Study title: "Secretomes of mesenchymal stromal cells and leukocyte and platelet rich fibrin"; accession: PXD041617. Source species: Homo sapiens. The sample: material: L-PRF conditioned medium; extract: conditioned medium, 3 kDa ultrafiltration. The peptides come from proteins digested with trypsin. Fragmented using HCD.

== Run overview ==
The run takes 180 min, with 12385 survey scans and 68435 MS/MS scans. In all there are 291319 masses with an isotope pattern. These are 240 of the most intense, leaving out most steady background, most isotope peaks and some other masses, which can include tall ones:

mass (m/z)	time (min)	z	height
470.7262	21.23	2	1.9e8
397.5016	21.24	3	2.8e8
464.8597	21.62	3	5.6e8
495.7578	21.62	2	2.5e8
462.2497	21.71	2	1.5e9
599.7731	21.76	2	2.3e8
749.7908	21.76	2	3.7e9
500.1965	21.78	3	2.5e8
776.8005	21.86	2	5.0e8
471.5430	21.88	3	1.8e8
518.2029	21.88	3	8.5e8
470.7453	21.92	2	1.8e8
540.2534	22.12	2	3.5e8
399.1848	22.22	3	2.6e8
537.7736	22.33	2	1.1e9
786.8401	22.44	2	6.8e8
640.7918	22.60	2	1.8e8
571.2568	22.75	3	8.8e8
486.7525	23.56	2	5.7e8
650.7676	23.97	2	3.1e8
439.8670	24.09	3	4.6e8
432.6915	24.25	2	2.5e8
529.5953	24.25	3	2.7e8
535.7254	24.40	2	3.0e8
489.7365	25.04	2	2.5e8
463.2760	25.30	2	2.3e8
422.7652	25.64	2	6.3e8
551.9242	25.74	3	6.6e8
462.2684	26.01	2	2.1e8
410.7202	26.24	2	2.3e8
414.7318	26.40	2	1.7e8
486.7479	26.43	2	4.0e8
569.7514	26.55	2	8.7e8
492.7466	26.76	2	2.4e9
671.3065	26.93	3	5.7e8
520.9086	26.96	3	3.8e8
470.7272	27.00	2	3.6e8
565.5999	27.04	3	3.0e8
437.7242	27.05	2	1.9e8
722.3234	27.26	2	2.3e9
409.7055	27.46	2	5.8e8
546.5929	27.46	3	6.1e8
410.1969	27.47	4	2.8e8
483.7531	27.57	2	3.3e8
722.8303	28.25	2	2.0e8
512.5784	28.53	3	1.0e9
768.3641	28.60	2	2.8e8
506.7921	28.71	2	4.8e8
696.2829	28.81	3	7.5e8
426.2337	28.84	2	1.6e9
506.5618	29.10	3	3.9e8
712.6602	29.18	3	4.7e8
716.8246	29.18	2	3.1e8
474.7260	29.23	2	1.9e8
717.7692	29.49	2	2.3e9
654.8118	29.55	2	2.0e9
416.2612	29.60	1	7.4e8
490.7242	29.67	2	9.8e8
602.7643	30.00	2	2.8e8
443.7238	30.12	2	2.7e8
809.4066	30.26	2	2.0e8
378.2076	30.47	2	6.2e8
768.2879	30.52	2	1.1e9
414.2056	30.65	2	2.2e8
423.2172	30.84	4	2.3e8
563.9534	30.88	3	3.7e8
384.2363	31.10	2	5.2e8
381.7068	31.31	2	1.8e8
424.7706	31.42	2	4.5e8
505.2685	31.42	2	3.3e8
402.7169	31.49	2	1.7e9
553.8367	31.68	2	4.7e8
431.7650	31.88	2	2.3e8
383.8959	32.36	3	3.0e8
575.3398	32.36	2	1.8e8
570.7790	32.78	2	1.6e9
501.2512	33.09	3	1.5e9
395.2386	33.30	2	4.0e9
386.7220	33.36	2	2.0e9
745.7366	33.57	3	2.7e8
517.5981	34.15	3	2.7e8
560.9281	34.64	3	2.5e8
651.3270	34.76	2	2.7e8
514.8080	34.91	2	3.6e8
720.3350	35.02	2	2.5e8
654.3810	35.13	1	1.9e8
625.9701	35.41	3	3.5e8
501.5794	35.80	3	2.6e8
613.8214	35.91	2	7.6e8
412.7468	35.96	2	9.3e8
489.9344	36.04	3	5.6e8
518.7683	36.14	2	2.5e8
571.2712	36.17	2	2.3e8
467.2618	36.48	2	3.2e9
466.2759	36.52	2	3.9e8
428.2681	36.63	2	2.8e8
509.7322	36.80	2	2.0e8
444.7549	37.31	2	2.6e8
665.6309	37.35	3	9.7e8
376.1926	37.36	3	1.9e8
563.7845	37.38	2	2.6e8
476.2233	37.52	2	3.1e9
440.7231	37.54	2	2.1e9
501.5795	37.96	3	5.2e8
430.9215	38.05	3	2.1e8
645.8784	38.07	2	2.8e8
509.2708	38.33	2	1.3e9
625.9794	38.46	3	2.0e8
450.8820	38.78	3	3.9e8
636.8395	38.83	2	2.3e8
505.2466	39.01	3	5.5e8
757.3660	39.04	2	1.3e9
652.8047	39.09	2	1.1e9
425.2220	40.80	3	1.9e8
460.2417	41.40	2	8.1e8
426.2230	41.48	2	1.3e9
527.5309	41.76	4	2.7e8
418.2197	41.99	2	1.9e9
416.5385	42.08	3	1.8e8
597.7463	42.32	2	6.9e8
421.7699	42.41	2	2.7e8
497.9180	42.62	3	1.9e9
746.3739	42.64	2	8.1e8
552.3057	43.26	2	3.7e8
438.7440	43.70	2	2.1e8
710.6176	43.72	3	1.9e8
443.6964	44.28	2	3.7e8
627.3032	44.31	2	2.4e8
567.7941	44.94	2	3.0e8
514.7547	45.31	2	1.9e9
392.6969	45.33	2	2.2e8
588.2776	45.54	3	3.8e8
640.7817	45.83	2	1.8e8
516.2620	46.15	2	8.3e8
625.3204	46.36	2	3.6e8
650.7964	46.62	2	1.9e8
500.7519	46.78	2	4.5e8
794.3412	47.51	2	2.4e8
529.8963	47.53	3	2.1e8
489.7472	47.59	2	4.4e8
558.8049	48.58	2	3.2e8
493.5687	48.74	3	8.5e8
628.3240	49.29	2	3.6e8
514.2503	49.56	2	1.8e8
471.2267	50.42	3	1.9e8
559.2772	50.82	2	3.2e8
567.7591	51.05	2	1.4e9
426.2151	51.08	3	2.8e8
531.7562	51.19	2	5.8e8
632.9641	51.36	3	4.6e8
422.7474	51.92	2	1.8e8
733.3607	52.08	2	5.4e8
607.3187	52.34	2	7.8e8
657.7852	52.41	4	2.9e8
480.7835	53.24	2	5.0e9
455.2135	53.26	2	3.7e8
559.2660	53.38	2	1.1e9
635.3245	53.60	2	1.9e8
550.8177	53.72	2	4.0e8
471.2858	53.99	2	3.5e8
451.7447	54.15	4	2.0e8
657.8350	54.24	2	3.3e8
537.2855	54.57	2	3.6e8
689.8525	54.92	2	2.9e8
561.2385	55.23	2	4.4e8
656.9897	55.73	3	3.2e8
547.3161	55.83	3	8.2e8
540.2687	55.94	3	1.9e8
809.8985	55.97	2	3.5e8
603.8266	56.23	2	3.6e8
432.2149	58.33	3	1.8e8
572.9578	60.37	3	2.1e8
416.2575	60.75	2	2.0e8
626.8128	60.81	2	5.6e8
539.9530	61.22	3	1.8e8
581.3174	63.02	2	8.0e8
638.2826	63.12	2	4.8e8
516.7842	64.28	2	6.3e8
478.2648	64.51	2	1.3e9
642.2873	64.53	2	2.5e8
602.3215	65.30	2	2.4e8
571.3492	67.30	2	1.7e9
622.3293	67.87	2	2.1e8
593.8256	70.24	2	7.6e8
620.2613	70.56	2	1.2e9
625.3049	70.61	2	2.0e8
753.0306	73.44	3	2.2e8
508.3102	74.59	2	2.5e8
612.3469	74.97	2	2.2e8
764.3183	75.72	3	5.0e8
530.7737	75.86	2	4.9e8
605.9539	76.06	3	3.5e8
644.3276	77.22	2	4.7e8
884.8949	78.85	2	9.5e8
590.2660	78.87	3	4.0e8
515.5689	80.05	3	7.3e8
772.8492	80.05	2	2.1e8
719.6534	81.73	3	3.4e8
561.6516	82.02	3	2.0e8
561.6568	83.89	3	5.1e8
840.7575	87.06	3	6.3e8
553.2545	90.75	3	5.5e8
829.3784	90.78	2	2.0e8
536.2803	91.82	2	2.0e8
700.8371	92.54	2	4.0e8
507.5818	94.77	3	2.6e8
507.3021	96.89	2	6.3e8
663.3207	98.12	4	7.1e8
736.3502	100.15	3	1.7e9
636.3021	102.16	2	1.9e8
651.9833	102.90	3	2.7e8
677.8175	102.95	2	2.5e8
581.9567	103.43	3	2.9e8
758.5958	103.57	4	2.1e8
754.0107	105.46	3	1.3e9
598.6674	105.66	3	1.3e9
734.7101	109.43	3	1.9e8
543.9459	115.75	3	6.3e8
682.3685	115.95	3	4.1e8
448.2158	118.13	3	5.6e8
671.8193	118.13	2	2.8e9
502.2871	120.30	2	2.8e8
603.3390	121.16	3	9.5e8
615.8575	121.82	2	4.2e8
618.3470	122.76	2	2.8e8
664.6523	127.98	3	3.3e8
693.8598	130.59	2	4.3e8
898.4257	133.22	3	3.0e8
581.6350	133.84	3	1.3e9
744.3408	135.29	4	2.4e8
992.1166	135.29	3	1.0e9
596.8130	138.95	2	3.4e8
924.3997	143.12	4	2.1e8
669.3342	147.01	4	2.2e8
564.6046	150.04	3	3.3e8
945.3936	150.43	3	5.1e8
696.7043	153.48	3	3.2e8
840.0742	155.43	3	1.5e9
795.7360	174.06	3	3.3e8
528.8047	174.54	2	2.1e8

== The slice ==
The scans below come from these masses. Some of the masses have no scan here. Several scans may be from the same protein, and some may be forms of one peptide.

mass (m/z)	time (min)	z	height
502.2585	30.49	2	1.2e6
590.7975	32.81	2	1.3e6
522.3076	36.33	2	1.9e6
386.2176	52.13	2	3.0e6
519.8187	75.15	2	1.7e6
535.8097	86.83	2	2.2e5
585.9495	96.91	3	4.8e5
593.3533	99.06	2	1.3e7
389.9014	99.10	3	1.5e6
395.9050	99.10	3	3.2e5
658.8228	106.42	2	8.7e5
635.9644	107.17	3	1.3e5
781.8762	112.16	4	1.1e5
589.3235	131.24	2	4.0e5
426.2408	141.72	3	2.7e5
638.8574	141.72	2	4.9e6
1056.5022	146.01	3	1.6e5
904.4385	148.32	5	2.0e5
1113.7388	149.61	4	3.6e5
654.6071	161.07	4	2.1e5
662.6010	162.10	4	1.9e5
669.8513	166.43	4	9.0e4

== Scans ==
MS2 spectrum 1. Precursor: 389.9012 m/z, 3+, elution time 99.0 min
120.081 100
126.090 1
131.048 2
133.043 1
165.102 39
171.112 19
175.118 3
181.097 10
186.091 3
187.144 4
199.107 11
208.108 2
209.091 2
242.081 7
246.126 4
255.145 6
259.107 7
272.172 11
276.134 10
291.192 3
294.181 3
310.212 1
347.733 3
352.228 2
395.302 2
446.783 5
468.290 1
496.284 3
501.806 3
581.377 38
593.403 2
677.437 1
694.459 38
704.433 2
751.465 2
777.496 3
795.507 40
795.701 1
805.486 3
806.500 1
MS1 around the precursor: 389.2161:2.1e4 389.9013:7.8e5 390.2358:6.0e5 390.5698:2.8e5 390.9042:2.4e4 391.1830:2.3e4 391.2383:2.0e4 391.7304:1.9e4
Interpreted peaks: 175.118: y1; 272.172: y2; 468.290: y4; 581.377: y5; 291.192: y5^2; 694.459: y6; 347.733: y6^2; 795.507: y7; 446.783: y8^2; 276.134: b2; 255.145: y2-NH3; 677.437: y6-NH3; 777.496: y7-H2O; 501.806: y9-H2O^2; 259.107: b2-NH3; 171.112: PT-CO internal; 181.097: PT-H2O internal; 199.107: PT internal; 294.181: T[Dehydrated]LP internal; 310.212: LLT[Dehydrated] internal; 120.081: F immonium
Ranking:
1) FQPTLLT[Dehydrated]LPR [fairly confident, 85%]

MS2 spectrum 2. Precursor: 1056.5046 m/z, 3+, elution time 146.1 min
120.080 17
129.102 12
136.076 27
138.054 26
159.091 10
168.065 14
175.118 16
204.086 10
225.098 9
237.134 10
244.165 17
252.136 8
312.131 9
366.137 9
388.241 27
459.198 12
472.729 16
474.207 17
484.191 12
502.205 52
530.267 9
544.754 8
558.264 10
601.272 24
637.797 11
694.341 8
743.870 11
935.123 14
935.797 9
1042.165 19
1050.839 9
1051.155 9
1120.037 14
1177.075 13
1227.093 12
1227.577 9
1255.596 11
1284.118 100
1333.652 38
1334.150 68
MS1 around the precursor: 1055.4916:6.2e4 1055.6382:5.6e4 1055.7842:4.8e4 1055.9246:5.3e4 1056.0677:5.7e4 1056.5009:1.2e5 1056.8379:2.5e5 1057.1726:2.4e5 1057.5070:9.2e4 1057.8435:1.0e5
Interpreted peaks: 175.118: y1; 388.241: y3; 252.136: y4^2; 472.729: y9^2; 544.754: y11^2; 637.797: y12^2; 694.341: y13^2; 743.870: y14^2; 1120.037: y20^2; 1227.093: y22^2; 1255.596: y23^2; 1284.118: y24^2; 1333.652: y25^2; 935.123: y26^3; 502.205: b4; 601.272: b5; 484.191: b4-H2O; 474.207: a4; 1050.839: precursor-NH3^3; 225.098: SH internal; 237.134: HV internal; 312.131: SSH internal; 120.080: F immonium; 136.076: Y immonium; 159.091: W immonium; 1334.150: y25^2 isotope
Ranking:
1) [Carbamyl]-FSSHVGGTLGQFYQEVLWGSPAASDDGRR [tentative, 40%]

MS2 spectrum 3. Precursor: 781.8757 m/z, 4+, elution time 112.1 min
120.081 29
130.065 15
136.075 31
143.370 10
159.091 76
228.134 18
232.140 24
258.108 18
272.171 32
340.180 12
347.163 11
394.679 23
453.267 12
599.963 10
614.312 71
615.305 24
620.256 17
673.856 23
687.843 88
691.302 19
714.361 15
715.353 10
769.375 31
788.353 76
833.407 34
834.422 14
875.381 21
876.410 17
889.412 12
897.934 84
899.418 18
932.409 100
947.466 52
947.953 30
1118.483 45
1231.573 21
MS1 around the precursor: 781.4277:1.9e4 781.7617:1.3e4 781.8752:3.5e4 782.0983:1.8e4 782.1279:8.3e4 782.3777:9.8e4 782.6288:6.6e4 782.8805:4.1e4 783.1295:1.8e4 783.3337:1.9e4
Interpreted peaks: 232.140: y2; 347.163: y3; 620.256: y6; 691.302: y7; 788.353: y8; 394.679: y8^2; 875.381: y9; 932.409: y10; 1118.483: y11; 1231.573: y12; 615.305: b5; 714.361: b6; 614.312: b12^2; 687.843: b13^2; 769.375: b14^2; 833.407: b15^2; 897.934: b16^2; 947.466: b17^2; 889.412: b16-NH3^2; 258.108: QE internal; 120.081: F immonium; 136.075: Y immonium; 159.091: W immonium
Ranking:
1) RFSSHVGGTLGQFYQEVLWGSPAASDDGR [confident, 99%]

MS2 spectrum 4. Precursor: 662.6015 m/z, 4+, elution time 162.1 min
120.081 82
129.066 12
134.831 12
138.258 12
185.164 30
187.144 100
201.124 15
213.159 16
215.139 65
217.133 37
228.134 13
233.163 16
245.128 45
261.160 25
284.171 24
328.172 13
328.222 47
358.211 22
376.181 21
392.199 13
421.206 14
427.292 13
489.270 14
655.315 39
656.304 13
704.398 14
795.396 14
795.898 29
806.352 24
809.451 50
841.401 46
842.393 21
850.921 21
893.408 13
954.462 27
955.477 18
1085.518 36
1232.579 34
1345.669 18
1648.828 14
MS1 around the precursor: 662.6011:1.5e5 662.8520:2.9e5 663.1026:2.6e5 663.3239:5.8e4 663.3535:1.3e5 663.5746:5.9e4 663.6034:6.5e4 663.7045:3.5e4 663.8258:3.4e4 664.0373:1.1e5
Interpreted peaks: none made
Ranking: no confident match

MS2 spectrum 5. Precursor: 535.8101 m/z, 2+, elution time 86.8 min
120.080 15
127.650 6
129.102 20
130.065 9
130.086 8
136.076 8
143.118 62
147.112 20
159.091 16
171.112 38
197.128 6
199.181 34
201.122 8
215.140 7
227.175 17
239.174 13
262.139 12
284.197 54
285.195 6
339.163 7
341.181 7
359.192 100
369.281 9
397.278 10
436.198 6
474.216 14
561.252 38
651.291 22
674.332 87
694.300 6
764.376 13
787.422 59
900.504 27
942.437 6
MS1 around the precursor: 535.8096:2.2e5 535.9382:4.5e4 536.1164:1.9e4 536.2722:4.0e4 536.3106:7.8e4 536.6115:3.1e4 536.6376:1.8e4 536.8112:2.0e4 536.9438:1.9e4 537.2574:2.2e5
Interpreted peaks: 147.112: y1; 262.139: y2; 359.192: y3; 474.216: y4; 561.252: y5; 674.332: y6; 787.422: y7; 900.504: y8; 171.112: b2; 284.197: b3; 397.278: b4; 129.102: y1-H2O; 130.086: y1-NH3; 341.181: y3-H2O; 143.118: a2; 199.181: LL-CO internal; 201.122: LS internal; 227.175: LL internal
Ranking:
1) GLLLLSDPDK [confident, 99%]

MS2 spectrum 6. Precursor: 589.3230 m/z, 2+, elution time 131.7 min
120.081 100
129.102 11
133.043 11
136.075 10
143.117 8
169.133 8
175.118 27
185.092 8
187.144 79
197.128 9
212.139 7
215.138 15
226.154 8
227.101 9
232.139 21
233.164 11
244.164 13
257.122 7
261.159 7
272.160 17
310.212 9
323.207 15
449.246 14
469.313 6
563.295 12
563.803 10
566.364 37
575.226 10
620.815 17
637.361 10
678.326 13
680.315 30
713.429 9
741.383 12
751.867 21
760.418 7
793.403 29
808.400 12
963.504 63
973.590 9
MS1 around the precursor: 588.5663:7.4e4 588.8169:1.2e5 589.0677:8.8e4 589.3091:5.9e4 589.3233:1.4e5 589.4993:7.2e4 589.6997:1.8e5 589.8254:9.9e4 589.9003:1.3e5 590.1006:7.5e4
Interpreted peaks: 175.118: y1; 232.139: y2; 680.315: y5; 793.403: y6; 963.504: y8; 215.138: b2; 272.160: b3; 197.128: b2-H2O; 187.144: a2; 244.164: a3; 233.164: LF-CO internal; 261.159: LF internal; 120.081: F immonium
Ranking:
1) TIGLLFWDGR [confident, 99%]

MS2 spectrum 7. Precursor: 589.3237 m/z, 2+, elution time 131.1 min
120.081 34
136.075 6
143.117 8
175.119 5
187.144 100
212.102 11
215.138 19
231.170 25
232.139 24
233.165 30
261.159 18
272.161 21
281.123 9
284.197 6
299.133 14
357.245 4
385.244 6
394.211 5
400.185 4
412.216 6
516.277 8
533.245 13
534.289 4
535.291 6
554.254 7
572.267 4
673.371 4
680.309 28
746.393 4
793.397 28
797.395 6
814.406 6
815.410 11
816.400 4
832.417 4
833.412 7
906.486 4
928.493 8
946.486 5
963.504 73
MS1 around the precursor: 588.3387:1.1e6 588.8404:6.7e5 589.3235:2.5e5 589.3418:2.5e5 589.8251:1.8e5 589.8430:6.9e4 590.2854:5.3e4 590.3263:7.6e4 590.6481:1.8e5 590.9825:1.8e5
The same precursor as scan 6. The peaks in common include scan 6's b2, b3, y1, y2, y5, y6 and y8.
Interpreted peaks: 175.119: y1; 232.139: y2; 533.245: y4; 680.309: y5; 793.397: y6; 906.486: y7; 963.504: y8; 215.138: b2; 272.161: b3; 385.244: b4; 928.493: b8-H2O; 187.144: a2; 233.165: LF-CO internal; 261.159: LF internal; 284.197: IGL internal; 120.081: F immonium
Ranking:
1) TIGLLFWDGR [confident, 99%]

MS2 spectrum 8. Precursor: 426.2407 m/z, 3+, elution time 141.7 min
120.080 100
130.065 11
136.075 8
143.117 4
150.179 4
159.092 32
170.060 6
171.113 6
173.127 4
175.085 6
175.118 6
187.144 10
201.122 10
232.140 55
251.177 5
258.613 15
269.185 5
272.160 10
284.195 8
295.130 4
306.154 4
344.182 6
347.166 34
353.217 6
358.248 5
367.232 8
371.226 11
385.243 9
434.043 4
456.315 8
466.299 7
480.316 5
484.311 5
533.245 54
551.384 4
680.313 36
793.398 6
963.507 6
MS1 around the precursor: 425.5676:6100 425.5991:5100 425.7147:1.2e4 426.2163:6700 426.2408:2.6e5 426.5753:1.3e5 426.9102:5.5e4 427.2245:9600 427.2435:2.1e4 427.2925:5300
Compared with scan 7, this peptide measures about 99.07 Da heavier. Shared peaks include scan 7's y1, y2, y4, y5, y6 and y8. Shifted by that mass: scan 7's b3 to 371.226 (b4 here), b4 to 484.311 (b5 here).
Interpreted peaks: 175.118: y1; 232.140: y2; 347.166: y3; 533.245: y4; 680.313: y5; 793.398: y6; 963.507: y8; 201.122: b2; 371.226: b4; 484.311: b5; 258.613: y4-NH3^2; 353.217: b4-H2O; 466.299: b5-H2O; 173.127: a2; 456.315: a5; 143.117: IG-CO internal; 171.113: IG internal; 272.160: TIG internal; 284.195: IGL internal; 385.243: TIGL internal; 120.080: F immonium; 159.092: W immonium
Ranking:
1) VTIGLLFWDGR [confident, 99%]

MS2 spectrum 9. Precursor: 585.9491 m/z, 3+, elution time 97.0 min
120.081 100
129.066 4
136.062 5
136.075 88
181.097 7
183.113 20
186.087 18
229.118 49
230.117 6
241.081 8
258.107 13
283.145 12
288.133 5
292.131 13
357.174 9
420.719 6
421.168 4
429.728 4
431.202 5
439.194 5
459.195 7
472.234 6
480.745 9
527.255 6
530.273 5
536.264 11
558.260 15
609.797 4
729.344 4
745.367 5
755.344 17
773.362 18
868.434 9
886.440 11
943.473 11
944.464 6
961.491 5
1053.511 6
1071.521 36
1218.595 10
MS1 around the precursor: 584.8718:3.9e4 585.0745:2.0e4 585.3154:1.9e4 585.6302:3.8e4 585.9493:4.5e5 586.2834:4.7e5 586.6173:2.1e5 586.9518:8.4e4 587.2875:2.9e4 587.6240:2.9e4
Interpreted peaks: 459.195: b4; 558.260: b5; 773.362: b8; 886.440: b9; 943.473: b10; 472.234: b10^2; 1071.521: b11; 536.264: b11^2; 1218.595: b12; 609.797: b12^2; 229.118: y2-H2O; 357.174: y3-H2O; 755.344: b8-H2O; 868.434: b9-H2O; 1053.511: b11-H2O; 527.255: b11-H2O^2; 431.202: a4; 530.273: a5; 745.367: a8; 186.087: GQ internal; 258.107: QE internal; 292.131: YQ internal; 421.168: YQE internal; 439.194: QFY internal; 120.081: F immonium; 136.075: Y immonium
Ranking:
1) FSSHVGGTLGQFYQEV [fairly confident, 90%]

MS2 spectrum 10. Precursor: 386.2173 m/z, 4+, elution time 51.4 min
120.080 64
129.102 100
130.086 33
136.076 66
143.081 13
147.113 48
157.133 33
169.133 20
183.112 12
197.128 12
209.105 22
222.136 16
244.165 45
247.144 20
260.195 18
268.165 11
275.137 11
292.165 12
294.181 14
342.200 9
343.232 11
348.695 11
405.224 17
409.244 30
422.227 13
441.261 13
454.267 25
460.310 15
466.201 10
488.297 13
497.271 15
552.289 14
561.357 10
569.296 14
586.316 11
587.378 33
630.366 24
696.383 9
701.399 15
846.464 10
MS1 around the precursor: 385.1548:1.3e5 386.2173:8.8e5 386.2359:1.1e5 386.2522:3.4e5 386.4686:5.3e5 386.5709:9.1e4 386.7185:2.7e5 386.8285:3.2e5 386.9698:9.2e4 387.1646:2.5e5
Interpreted peaks: 147.113: y1; 260.195: y2; 343.232: y3; 586.316: y5; 846.464: y7; 292.165: b2; 696.383: b6; 348.695: b6^2; 422.227: b7^2; 129.102: y1-H2O; 130.086: y1-NH3; 454.267: y4-NH3; 569.296: y5-NH3; 275.137: b2-NH3; 268.165: PVA internal; 405.224: PVAH internal; 552.289: PVAHF internal; 120.080: F immonium; 136.076: Y immonium
Ranking:
1) KYPVAHFIDQT[Dehydrated]LK [fairly confident, 85%]

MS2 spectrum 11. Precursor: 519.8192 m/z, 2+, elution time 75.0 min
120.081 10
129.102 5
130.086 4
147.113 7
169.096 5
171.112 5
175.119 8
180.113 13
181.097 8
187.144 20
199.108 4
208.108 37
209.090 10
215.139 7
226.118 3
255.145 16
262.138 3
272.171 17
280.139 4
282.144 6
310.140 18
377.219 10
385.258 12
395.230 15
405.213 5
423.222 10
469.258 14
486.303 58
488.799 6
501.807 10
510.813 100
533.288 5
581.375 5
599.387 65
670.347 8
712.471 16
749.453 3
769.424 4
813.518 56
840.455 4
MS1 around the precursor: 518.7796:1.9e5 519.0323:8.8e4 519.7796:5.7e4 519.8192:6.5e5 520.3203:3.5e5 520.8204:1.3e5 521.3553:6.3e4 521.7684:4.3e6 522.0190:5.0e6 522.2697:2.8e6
Interpreted peaks: 175.119: y1; 272.171: y2; 385.258: y3; 486.303: y4; 599.387: y5; 712.471: y6; 813.518: y7; 226.118: b2; 255.145: y2-NH3; 581.375: y5-H2O; 208.108: b2-H2O; 209.090: b2-NH3; 310.140: b3-NH3; 423.222: b4-NH3; 749.453: b7-H2O; 510.813: precursor-H2O^2; 171.112: PT-CO internal; 181.097: PT-H2O internal; 187.144: TL-CO internal; 199.108: PT internal; 215.139: TL internal
Ranking:
1) QPTLLTLPR [confident, 99%]

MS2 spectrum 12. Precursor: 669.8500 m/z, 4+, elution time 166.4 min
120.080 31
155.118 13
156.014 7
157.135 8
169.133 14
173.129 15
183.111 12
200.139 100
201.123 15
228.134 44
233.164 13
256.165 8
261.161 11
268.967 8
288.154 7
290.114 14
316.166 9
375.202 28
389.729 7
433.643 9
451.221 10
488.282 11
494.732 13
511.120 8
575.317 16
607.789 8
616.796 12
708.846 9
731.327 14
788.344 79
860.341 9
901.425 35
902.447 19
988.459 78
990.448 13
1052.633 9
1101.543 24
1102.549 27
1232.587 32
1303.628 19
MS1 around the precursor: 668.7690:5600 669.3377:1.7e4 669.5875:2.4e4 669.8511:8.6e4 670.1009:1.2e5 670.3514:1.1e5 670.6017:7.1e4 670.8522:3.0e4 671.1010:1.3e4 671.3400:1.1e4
Interpreted peaks: 731.327: y6; 788.344: y7; 901.425: y8; 451.221: y8^2; 988.459: y9; 494.732: y9^2; 1101.543: y10; 1232.587: y11; 616.796: y11^2; 1303.628: y12; 708.846: y13^2; 228.134: b2; 375.202: b3; 488.282: b4; 575.317: b5; 607.789: y11-H2O^2; 200.139: a2; 173.129: IS-CO internal; 183.111: IS-H2O internal; 201.123: IS internal; 233.164: IF-CO internal; 256.165: ALA internal; 261.161: IF internal; 288.154: SIS internal; 290.114: SMA internal; 316.166: MAL internal; 120.080: F immonium; 1102.549: y10 isotope
Ranking:
1) NIFISPVSISMALAMLSLGTC[Carbamidomethyl]GHTR [confident, 99%]

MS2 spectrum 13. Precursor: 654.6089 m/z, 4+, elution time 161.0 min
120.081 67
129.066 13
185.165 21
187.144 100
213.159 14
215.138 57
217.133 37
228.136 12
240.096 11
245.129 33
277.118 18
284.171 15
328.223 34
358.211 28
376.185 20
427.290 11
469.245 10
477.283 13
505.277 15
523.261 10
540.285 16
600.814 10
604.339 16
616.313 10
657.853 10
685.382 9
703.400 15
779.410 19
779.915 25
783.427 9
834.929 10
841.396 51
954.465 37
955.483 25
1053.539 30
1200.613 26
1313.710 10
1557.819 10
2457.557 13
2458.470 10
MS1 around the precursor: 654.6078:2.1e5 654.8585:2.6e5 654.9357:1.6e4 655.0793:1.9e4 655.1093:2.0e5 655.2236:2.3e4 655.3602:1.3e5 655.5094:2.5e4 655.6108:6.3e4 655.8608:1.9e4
Interpreted peaks: 284.171: y2; 540.285: y4; 841.396: y6; 954.465: y7; 1053.539: y8; 1200.613: y9; 600.814: y9^2; 1313.710: y10; 1557.819: y12; 779.410: y12^2; 215.138: b2; 328.223: b3; 427.290: b4; 703.400: b6; 523.261: y4-NH3; 834.929: y13-NH3^2; 685.382: b6-H2O; 187.144: a2; 185.165: LV-CO internal; 213.159: LV internal; 217.133: PF-CO internal; 228.136: VQ internal; 245.129: PF internal; 277.118: FE internal; 358.211: PFL internal; 376.185: VFE internal; 505.277: PFLF internal; 120.081: F immonium; 779.915: y12^2 isotope
Ranking:
1) TLLVFEVQQPFLFVLWDQQHK [confident, 99%]

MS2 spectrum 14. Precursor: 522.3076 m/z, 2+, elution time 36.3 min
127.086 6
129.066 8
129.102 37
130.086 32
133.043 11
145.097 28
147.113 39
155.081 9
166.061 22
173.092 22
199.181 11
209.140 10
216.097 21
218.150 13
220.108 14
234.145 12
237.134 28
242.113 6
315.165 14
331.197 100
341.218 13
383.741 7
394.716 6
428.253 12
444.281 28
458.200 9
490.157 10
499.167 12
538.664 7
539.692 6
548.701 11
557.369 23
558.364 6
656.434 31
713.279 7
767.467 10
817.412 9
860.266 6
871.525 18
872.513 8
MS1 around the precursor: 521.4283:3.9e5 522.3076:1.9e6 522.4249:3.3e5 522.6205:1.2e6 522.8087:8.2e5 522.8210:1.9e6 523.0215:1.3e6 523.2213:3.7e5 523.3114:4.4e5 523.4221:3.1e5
Interpreted peaks: none made
Ranking: not identified

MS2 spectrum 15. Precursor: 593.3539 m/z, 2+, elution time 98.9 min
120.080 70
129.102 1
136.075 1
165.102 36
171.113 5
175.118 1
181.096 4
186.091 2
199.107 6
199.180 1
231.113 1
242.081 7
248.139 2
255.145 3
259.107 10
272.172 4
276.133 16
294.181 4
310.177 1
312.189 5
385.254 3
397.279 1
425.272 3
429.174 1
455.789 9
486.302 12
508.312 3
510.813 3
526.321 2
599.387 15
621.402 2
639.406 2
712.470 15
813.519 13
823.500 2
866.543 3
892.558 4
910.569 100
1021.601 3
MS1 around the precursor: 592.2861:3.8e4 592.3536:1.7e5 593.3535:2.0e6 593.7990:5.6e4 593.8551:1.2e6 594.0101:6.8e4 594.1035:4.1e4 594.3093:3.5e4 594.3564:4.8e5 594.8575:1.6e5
Compared with scan 1, the neutral mass is about 18.01 Da heavier. Recurring here: scan 1's b2, y1 and y2. Shifted by that mass, divided by the ion's charge: that scan's y4 to 486.302, y5 to 599.387, y6 to 712.470, y7 to 813.519, y8^2 to 455.789.
Interpreted peaks: 175.118: y1; 272.172: y2; 385.254: y3; 486.302: y4; 599.387: y5; 712.470: y6; 813.519: y7; 910.569: y8; 455.789: y8^2; 276.133: b2; 255.145: y2-NH3; 892.558: y8-H2O; 1021.601: y9-NH3; 510.813: y9-H2O^2; 259.107: b2-NH3; 248.139: a2; 171.113: PT-CO internal; 181.096: PT-H2O internal; 199.107: PT internal; 294.181: PTL-H2O internal; 312.189: PTL internal; 425.272: PTLL internal; 526.321: PTLLT internal; 639.406: PTLLTL internal; 120.080: F immonium
Ranking:
1) FQPTLLTLPR [confident, 99%]

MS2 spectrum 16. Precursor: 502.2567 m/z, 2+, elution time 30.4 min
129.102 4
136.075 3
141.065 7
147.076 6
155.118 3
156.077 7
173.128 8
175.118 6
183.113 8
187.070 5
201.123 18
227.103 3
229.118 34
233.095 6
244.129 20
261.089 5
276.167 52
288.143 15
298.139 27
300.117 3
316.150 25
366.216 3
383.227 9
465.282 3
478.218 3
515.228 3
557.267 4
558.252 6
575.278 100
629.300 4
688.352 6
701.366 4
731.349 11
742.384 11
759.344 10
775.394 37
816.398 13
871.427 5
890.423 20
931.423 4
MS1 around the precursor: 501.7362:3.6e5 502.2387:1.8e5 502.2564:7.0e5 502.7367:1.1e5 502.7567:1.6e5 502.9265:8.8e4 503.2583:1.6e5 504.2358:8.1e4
Interpreted peaks: 175.118: y1; 276.167: y2; 575.278: y5; 288.143: y5^2; 775.394: y7; 890.423: y8; 229.118: b2; 316.150: b3; 557.267: y5-H2O; 558.252: y5-NH3; 298.139: b3-H2O; 201.123: a2; 300.117: PSD internal
Ranking:
1) LDSLPSDTR [confident, 99%]

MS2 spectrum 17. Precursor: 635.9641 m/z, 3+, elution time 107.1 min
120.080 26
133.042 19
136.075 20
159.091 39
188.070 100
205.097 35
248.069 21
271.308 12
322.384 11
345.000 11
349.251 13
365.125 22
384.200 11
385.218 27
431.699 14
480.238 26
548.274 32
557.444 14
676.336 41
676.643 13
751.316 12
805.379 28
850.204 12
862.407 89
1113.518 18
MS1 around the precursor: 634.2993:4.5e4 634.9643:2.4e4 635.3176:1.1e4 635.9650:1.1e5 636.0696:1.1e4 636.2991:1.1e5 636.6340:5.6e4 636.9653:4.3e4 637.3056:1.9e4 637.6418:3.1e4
Interpreted peaks: 205.097: y1; 365.125: y2; 385.218: b3; 548.274: b4; 676.336: b5; 805.379: b6; 862.407: b7; 431.699: b7^2; 480.238: b8^2; 1113.518: b10; 248.069: SC[Carbamidomethyl] internal; 133.042: C(cam) immonium; 136.075: Y immonium; 159.091: W immonium
Ranking:
1) RLDYQEGPPGVEISC[Carbamidomethyl]W [confident, 99%]

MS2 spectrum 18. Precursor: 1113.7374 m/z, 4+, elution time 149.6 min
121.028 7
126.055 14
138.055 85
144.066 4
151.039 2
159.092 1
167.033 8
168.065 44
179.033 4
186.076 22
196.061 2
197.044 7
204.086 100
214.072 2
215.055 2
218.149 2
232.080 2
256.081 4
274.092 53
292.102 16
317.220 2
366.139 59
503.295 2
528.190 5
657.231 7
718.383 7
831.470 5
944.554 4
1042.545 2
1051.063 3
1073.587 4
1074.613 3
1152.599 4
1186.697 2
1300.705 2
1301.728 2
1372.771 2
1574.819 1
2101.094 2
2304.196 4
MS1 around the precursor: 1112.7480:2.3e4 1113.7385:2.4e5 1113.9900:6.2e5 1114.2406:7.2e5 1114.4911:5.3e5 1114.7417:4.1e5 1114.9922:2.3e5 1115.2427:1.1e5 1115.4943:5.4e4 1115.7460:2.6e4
Interpreted peaks: 218.149: y2; 317.220: y3; 503.295: y4; 718.383: y6; 831.470: y7; 944.554: y8; 1073.587: y9; 1186.697: y10; 1300.705: y11; 138.055: HexNAc fragment oxonium; 144.066: HexNAc fragment oxonium; 168.065: HexNAc-2H2O oxonium; 186.076: HexNAc-H2O oxonium; 204.086: HexNAc oxonium; 366.139: HexHexNAc oxonium; 528.190: Hex2HexNAc oxonium; 1051.063: Y0^2; 1152.599: Y1^2; 2101.094: Y0; 2304.196: Y1; 159.092: W immonium
Ranking:
1) VLSNNSDANLELINTWVAK with an N-glycan of about 2351 Da, composition not settled [fairly confident, 90%]

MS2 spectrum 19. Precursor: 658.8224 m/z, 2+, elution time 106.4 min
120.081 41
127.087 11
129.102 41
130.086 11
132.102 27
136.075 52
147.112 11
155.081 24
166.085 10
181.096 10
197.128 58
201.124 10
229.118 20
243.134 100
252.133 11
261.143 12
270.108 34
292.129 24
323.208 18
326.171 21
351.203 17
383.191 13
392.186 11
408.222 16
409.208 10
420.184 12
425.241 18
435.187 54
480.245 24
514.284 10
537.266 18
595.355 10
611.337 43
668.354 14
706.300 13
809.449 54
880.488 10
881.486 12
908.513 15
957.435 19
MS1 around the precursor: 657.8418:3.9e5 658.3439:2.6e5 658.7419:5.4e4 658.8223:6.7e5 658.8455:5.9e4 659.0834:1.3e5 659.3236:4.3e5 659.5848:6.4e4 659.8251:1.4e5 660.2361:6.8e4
Interpreted peaks: 132.102: y1; 261.143: y2; 514.284: y5; 611.337: y6; 668.354: y7; 229.118: b2; 706.300: b6; 957.435: b9; 243.134: y2-H2O; 201.124: a2; 252.133: GPP internal; 351.203: PPGV internal; 383.191: PGVE internal; 480.245: PPGVE internal; 136.075: Y immonium
Ranking:
1) LDYQEGPPGVEI [confident, 99%]

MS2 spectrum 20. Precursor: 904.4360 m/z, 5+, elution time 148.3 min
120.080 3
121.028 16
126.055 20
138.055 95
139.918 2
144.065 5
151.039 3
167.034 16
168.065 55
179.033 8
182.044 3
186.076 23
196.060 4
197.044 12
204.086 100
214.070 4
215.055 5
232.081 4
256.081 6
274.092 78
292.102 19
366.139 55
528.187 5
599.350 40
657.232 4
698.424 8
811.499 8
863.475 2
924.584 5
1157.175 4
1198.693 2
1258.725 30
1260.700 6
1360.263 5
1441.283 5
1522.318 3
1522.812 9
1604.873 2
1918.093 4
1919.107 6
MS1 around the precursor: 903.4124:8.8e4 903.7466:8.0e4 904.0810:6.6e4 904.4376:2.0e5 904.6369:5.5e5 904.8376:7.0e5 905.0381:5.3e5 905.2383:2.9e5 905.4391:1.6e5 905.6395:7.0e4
Interpreted peaks: 599.350: y5; 698.424: y6; 811.499: y7; 924.584: y8; 863.475: b8; 138.055: HexNAc fragment oxonium; 144.065: HexNAc fragment oxonium; 168.065: HexNAc-2H2O oxonium; 186.076: HexNAc-H2O oxonium; 204.086: HexNAc oxonium; 274.092: NeuAc-H2O oxonium; 292.102: NeuAc oxonium; 366.139: HexHexNAc oxonium; 528.187: Hex2HexNAc oxonium; 657.232: HexHexNAcNeuAc oxonium; 1157.175: Y0^2; 1258.725: Y1^2; 1360.263: Y2^2; 1441.283: Y3^2; 1522.318: Y4^2; 1522.812: Y4^2 isotope
Ranking:
1) VGQLQLSHN[Glycan:HexNAc4Hex5NeuAc2]LSLVILVPQNLK [fairly confident, 90%]

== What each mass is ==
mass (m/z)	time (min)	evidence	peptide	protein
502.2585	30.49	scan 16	LDSLPSDTR	SERPING1
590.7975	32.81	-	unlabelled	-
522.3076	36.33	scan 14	unlabelled	-
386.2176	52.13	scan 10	KYPVAHFIDQT[Dehydrated]LK	SERPING1
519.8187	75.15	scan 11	QPTLLTLPR	SERPING1
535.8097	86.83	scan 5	GLLLLSDPDK	ITIH4
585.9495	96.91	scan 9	FSSHVGGTLGQFYQEV	ITIH4
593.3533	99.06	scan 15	FQPTLLTLPR	SERPING1
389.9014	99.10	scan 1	FQPTLLT[Dehydrated]LPR	SERPING1
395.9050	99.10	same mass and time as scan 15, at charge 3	FQPTLLTLPR	SERPING1
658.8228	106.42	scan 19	LDYQEGPPGVEI	ITIH4
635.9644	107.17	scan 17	RLDYQEGPPGVEISC[Carbamidomethyl]W	ITIH4
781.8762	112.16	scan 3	RFSSHVGGTLGQFYQEVLWGSPAASDDGR	ITIH4
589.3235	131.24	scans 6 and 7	TIGLLFWDGR	ITIH4
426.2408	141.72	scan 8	VTIGLLFWDGR	ITIH4
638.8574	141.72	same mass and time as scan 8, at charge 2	VTIGLLFWDGR	ITIH4
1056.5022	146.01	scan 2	[Carbamyl]-FSSHVGGTLGQFYQEVLWGSPAASDDGRR (only a guess)	ITIH4, if the peptide is right
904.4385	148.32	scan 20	VGQLQLSHN[Glycan:HexNAc4Hex5NeuAc2]LSLVILVPQNLK	SERPING1
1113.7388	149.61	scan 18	VLSNNSDANLELINTWVAK carrying about 2351 Da of N-glycan of unsettled composition	SERPING1
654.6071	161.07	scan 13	TLLVFEVQQPFLFVLWDQQHK	SERPING1
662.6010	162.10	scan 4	unlabelled	-
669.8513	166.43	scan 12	NIFISPVSISMALAMLSLGTC[Carbamidomethyl]GHTR	SERPINA6

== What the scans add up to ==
- Scans 1, 10, 11, 13, 15, 16, 18 and 20: 7 peptides of Plasma protease C1 inhibitor (SERPING1, P05155). These scans cover residues 250-268, 278-286, 329-341, 344-364, 391-400 and 467-487 of its 500 residues.
- Scans 3, 5, 6, 7, 8, 9, 17 and 19: 7 peptides of Inter-alpha-trypsin inhibitor heavy chain H4 (ITIH4, Q14624). These scans cover residues 833-853, 866-894 and 911-926 of its 930 residues. Scan 2 may belong here too.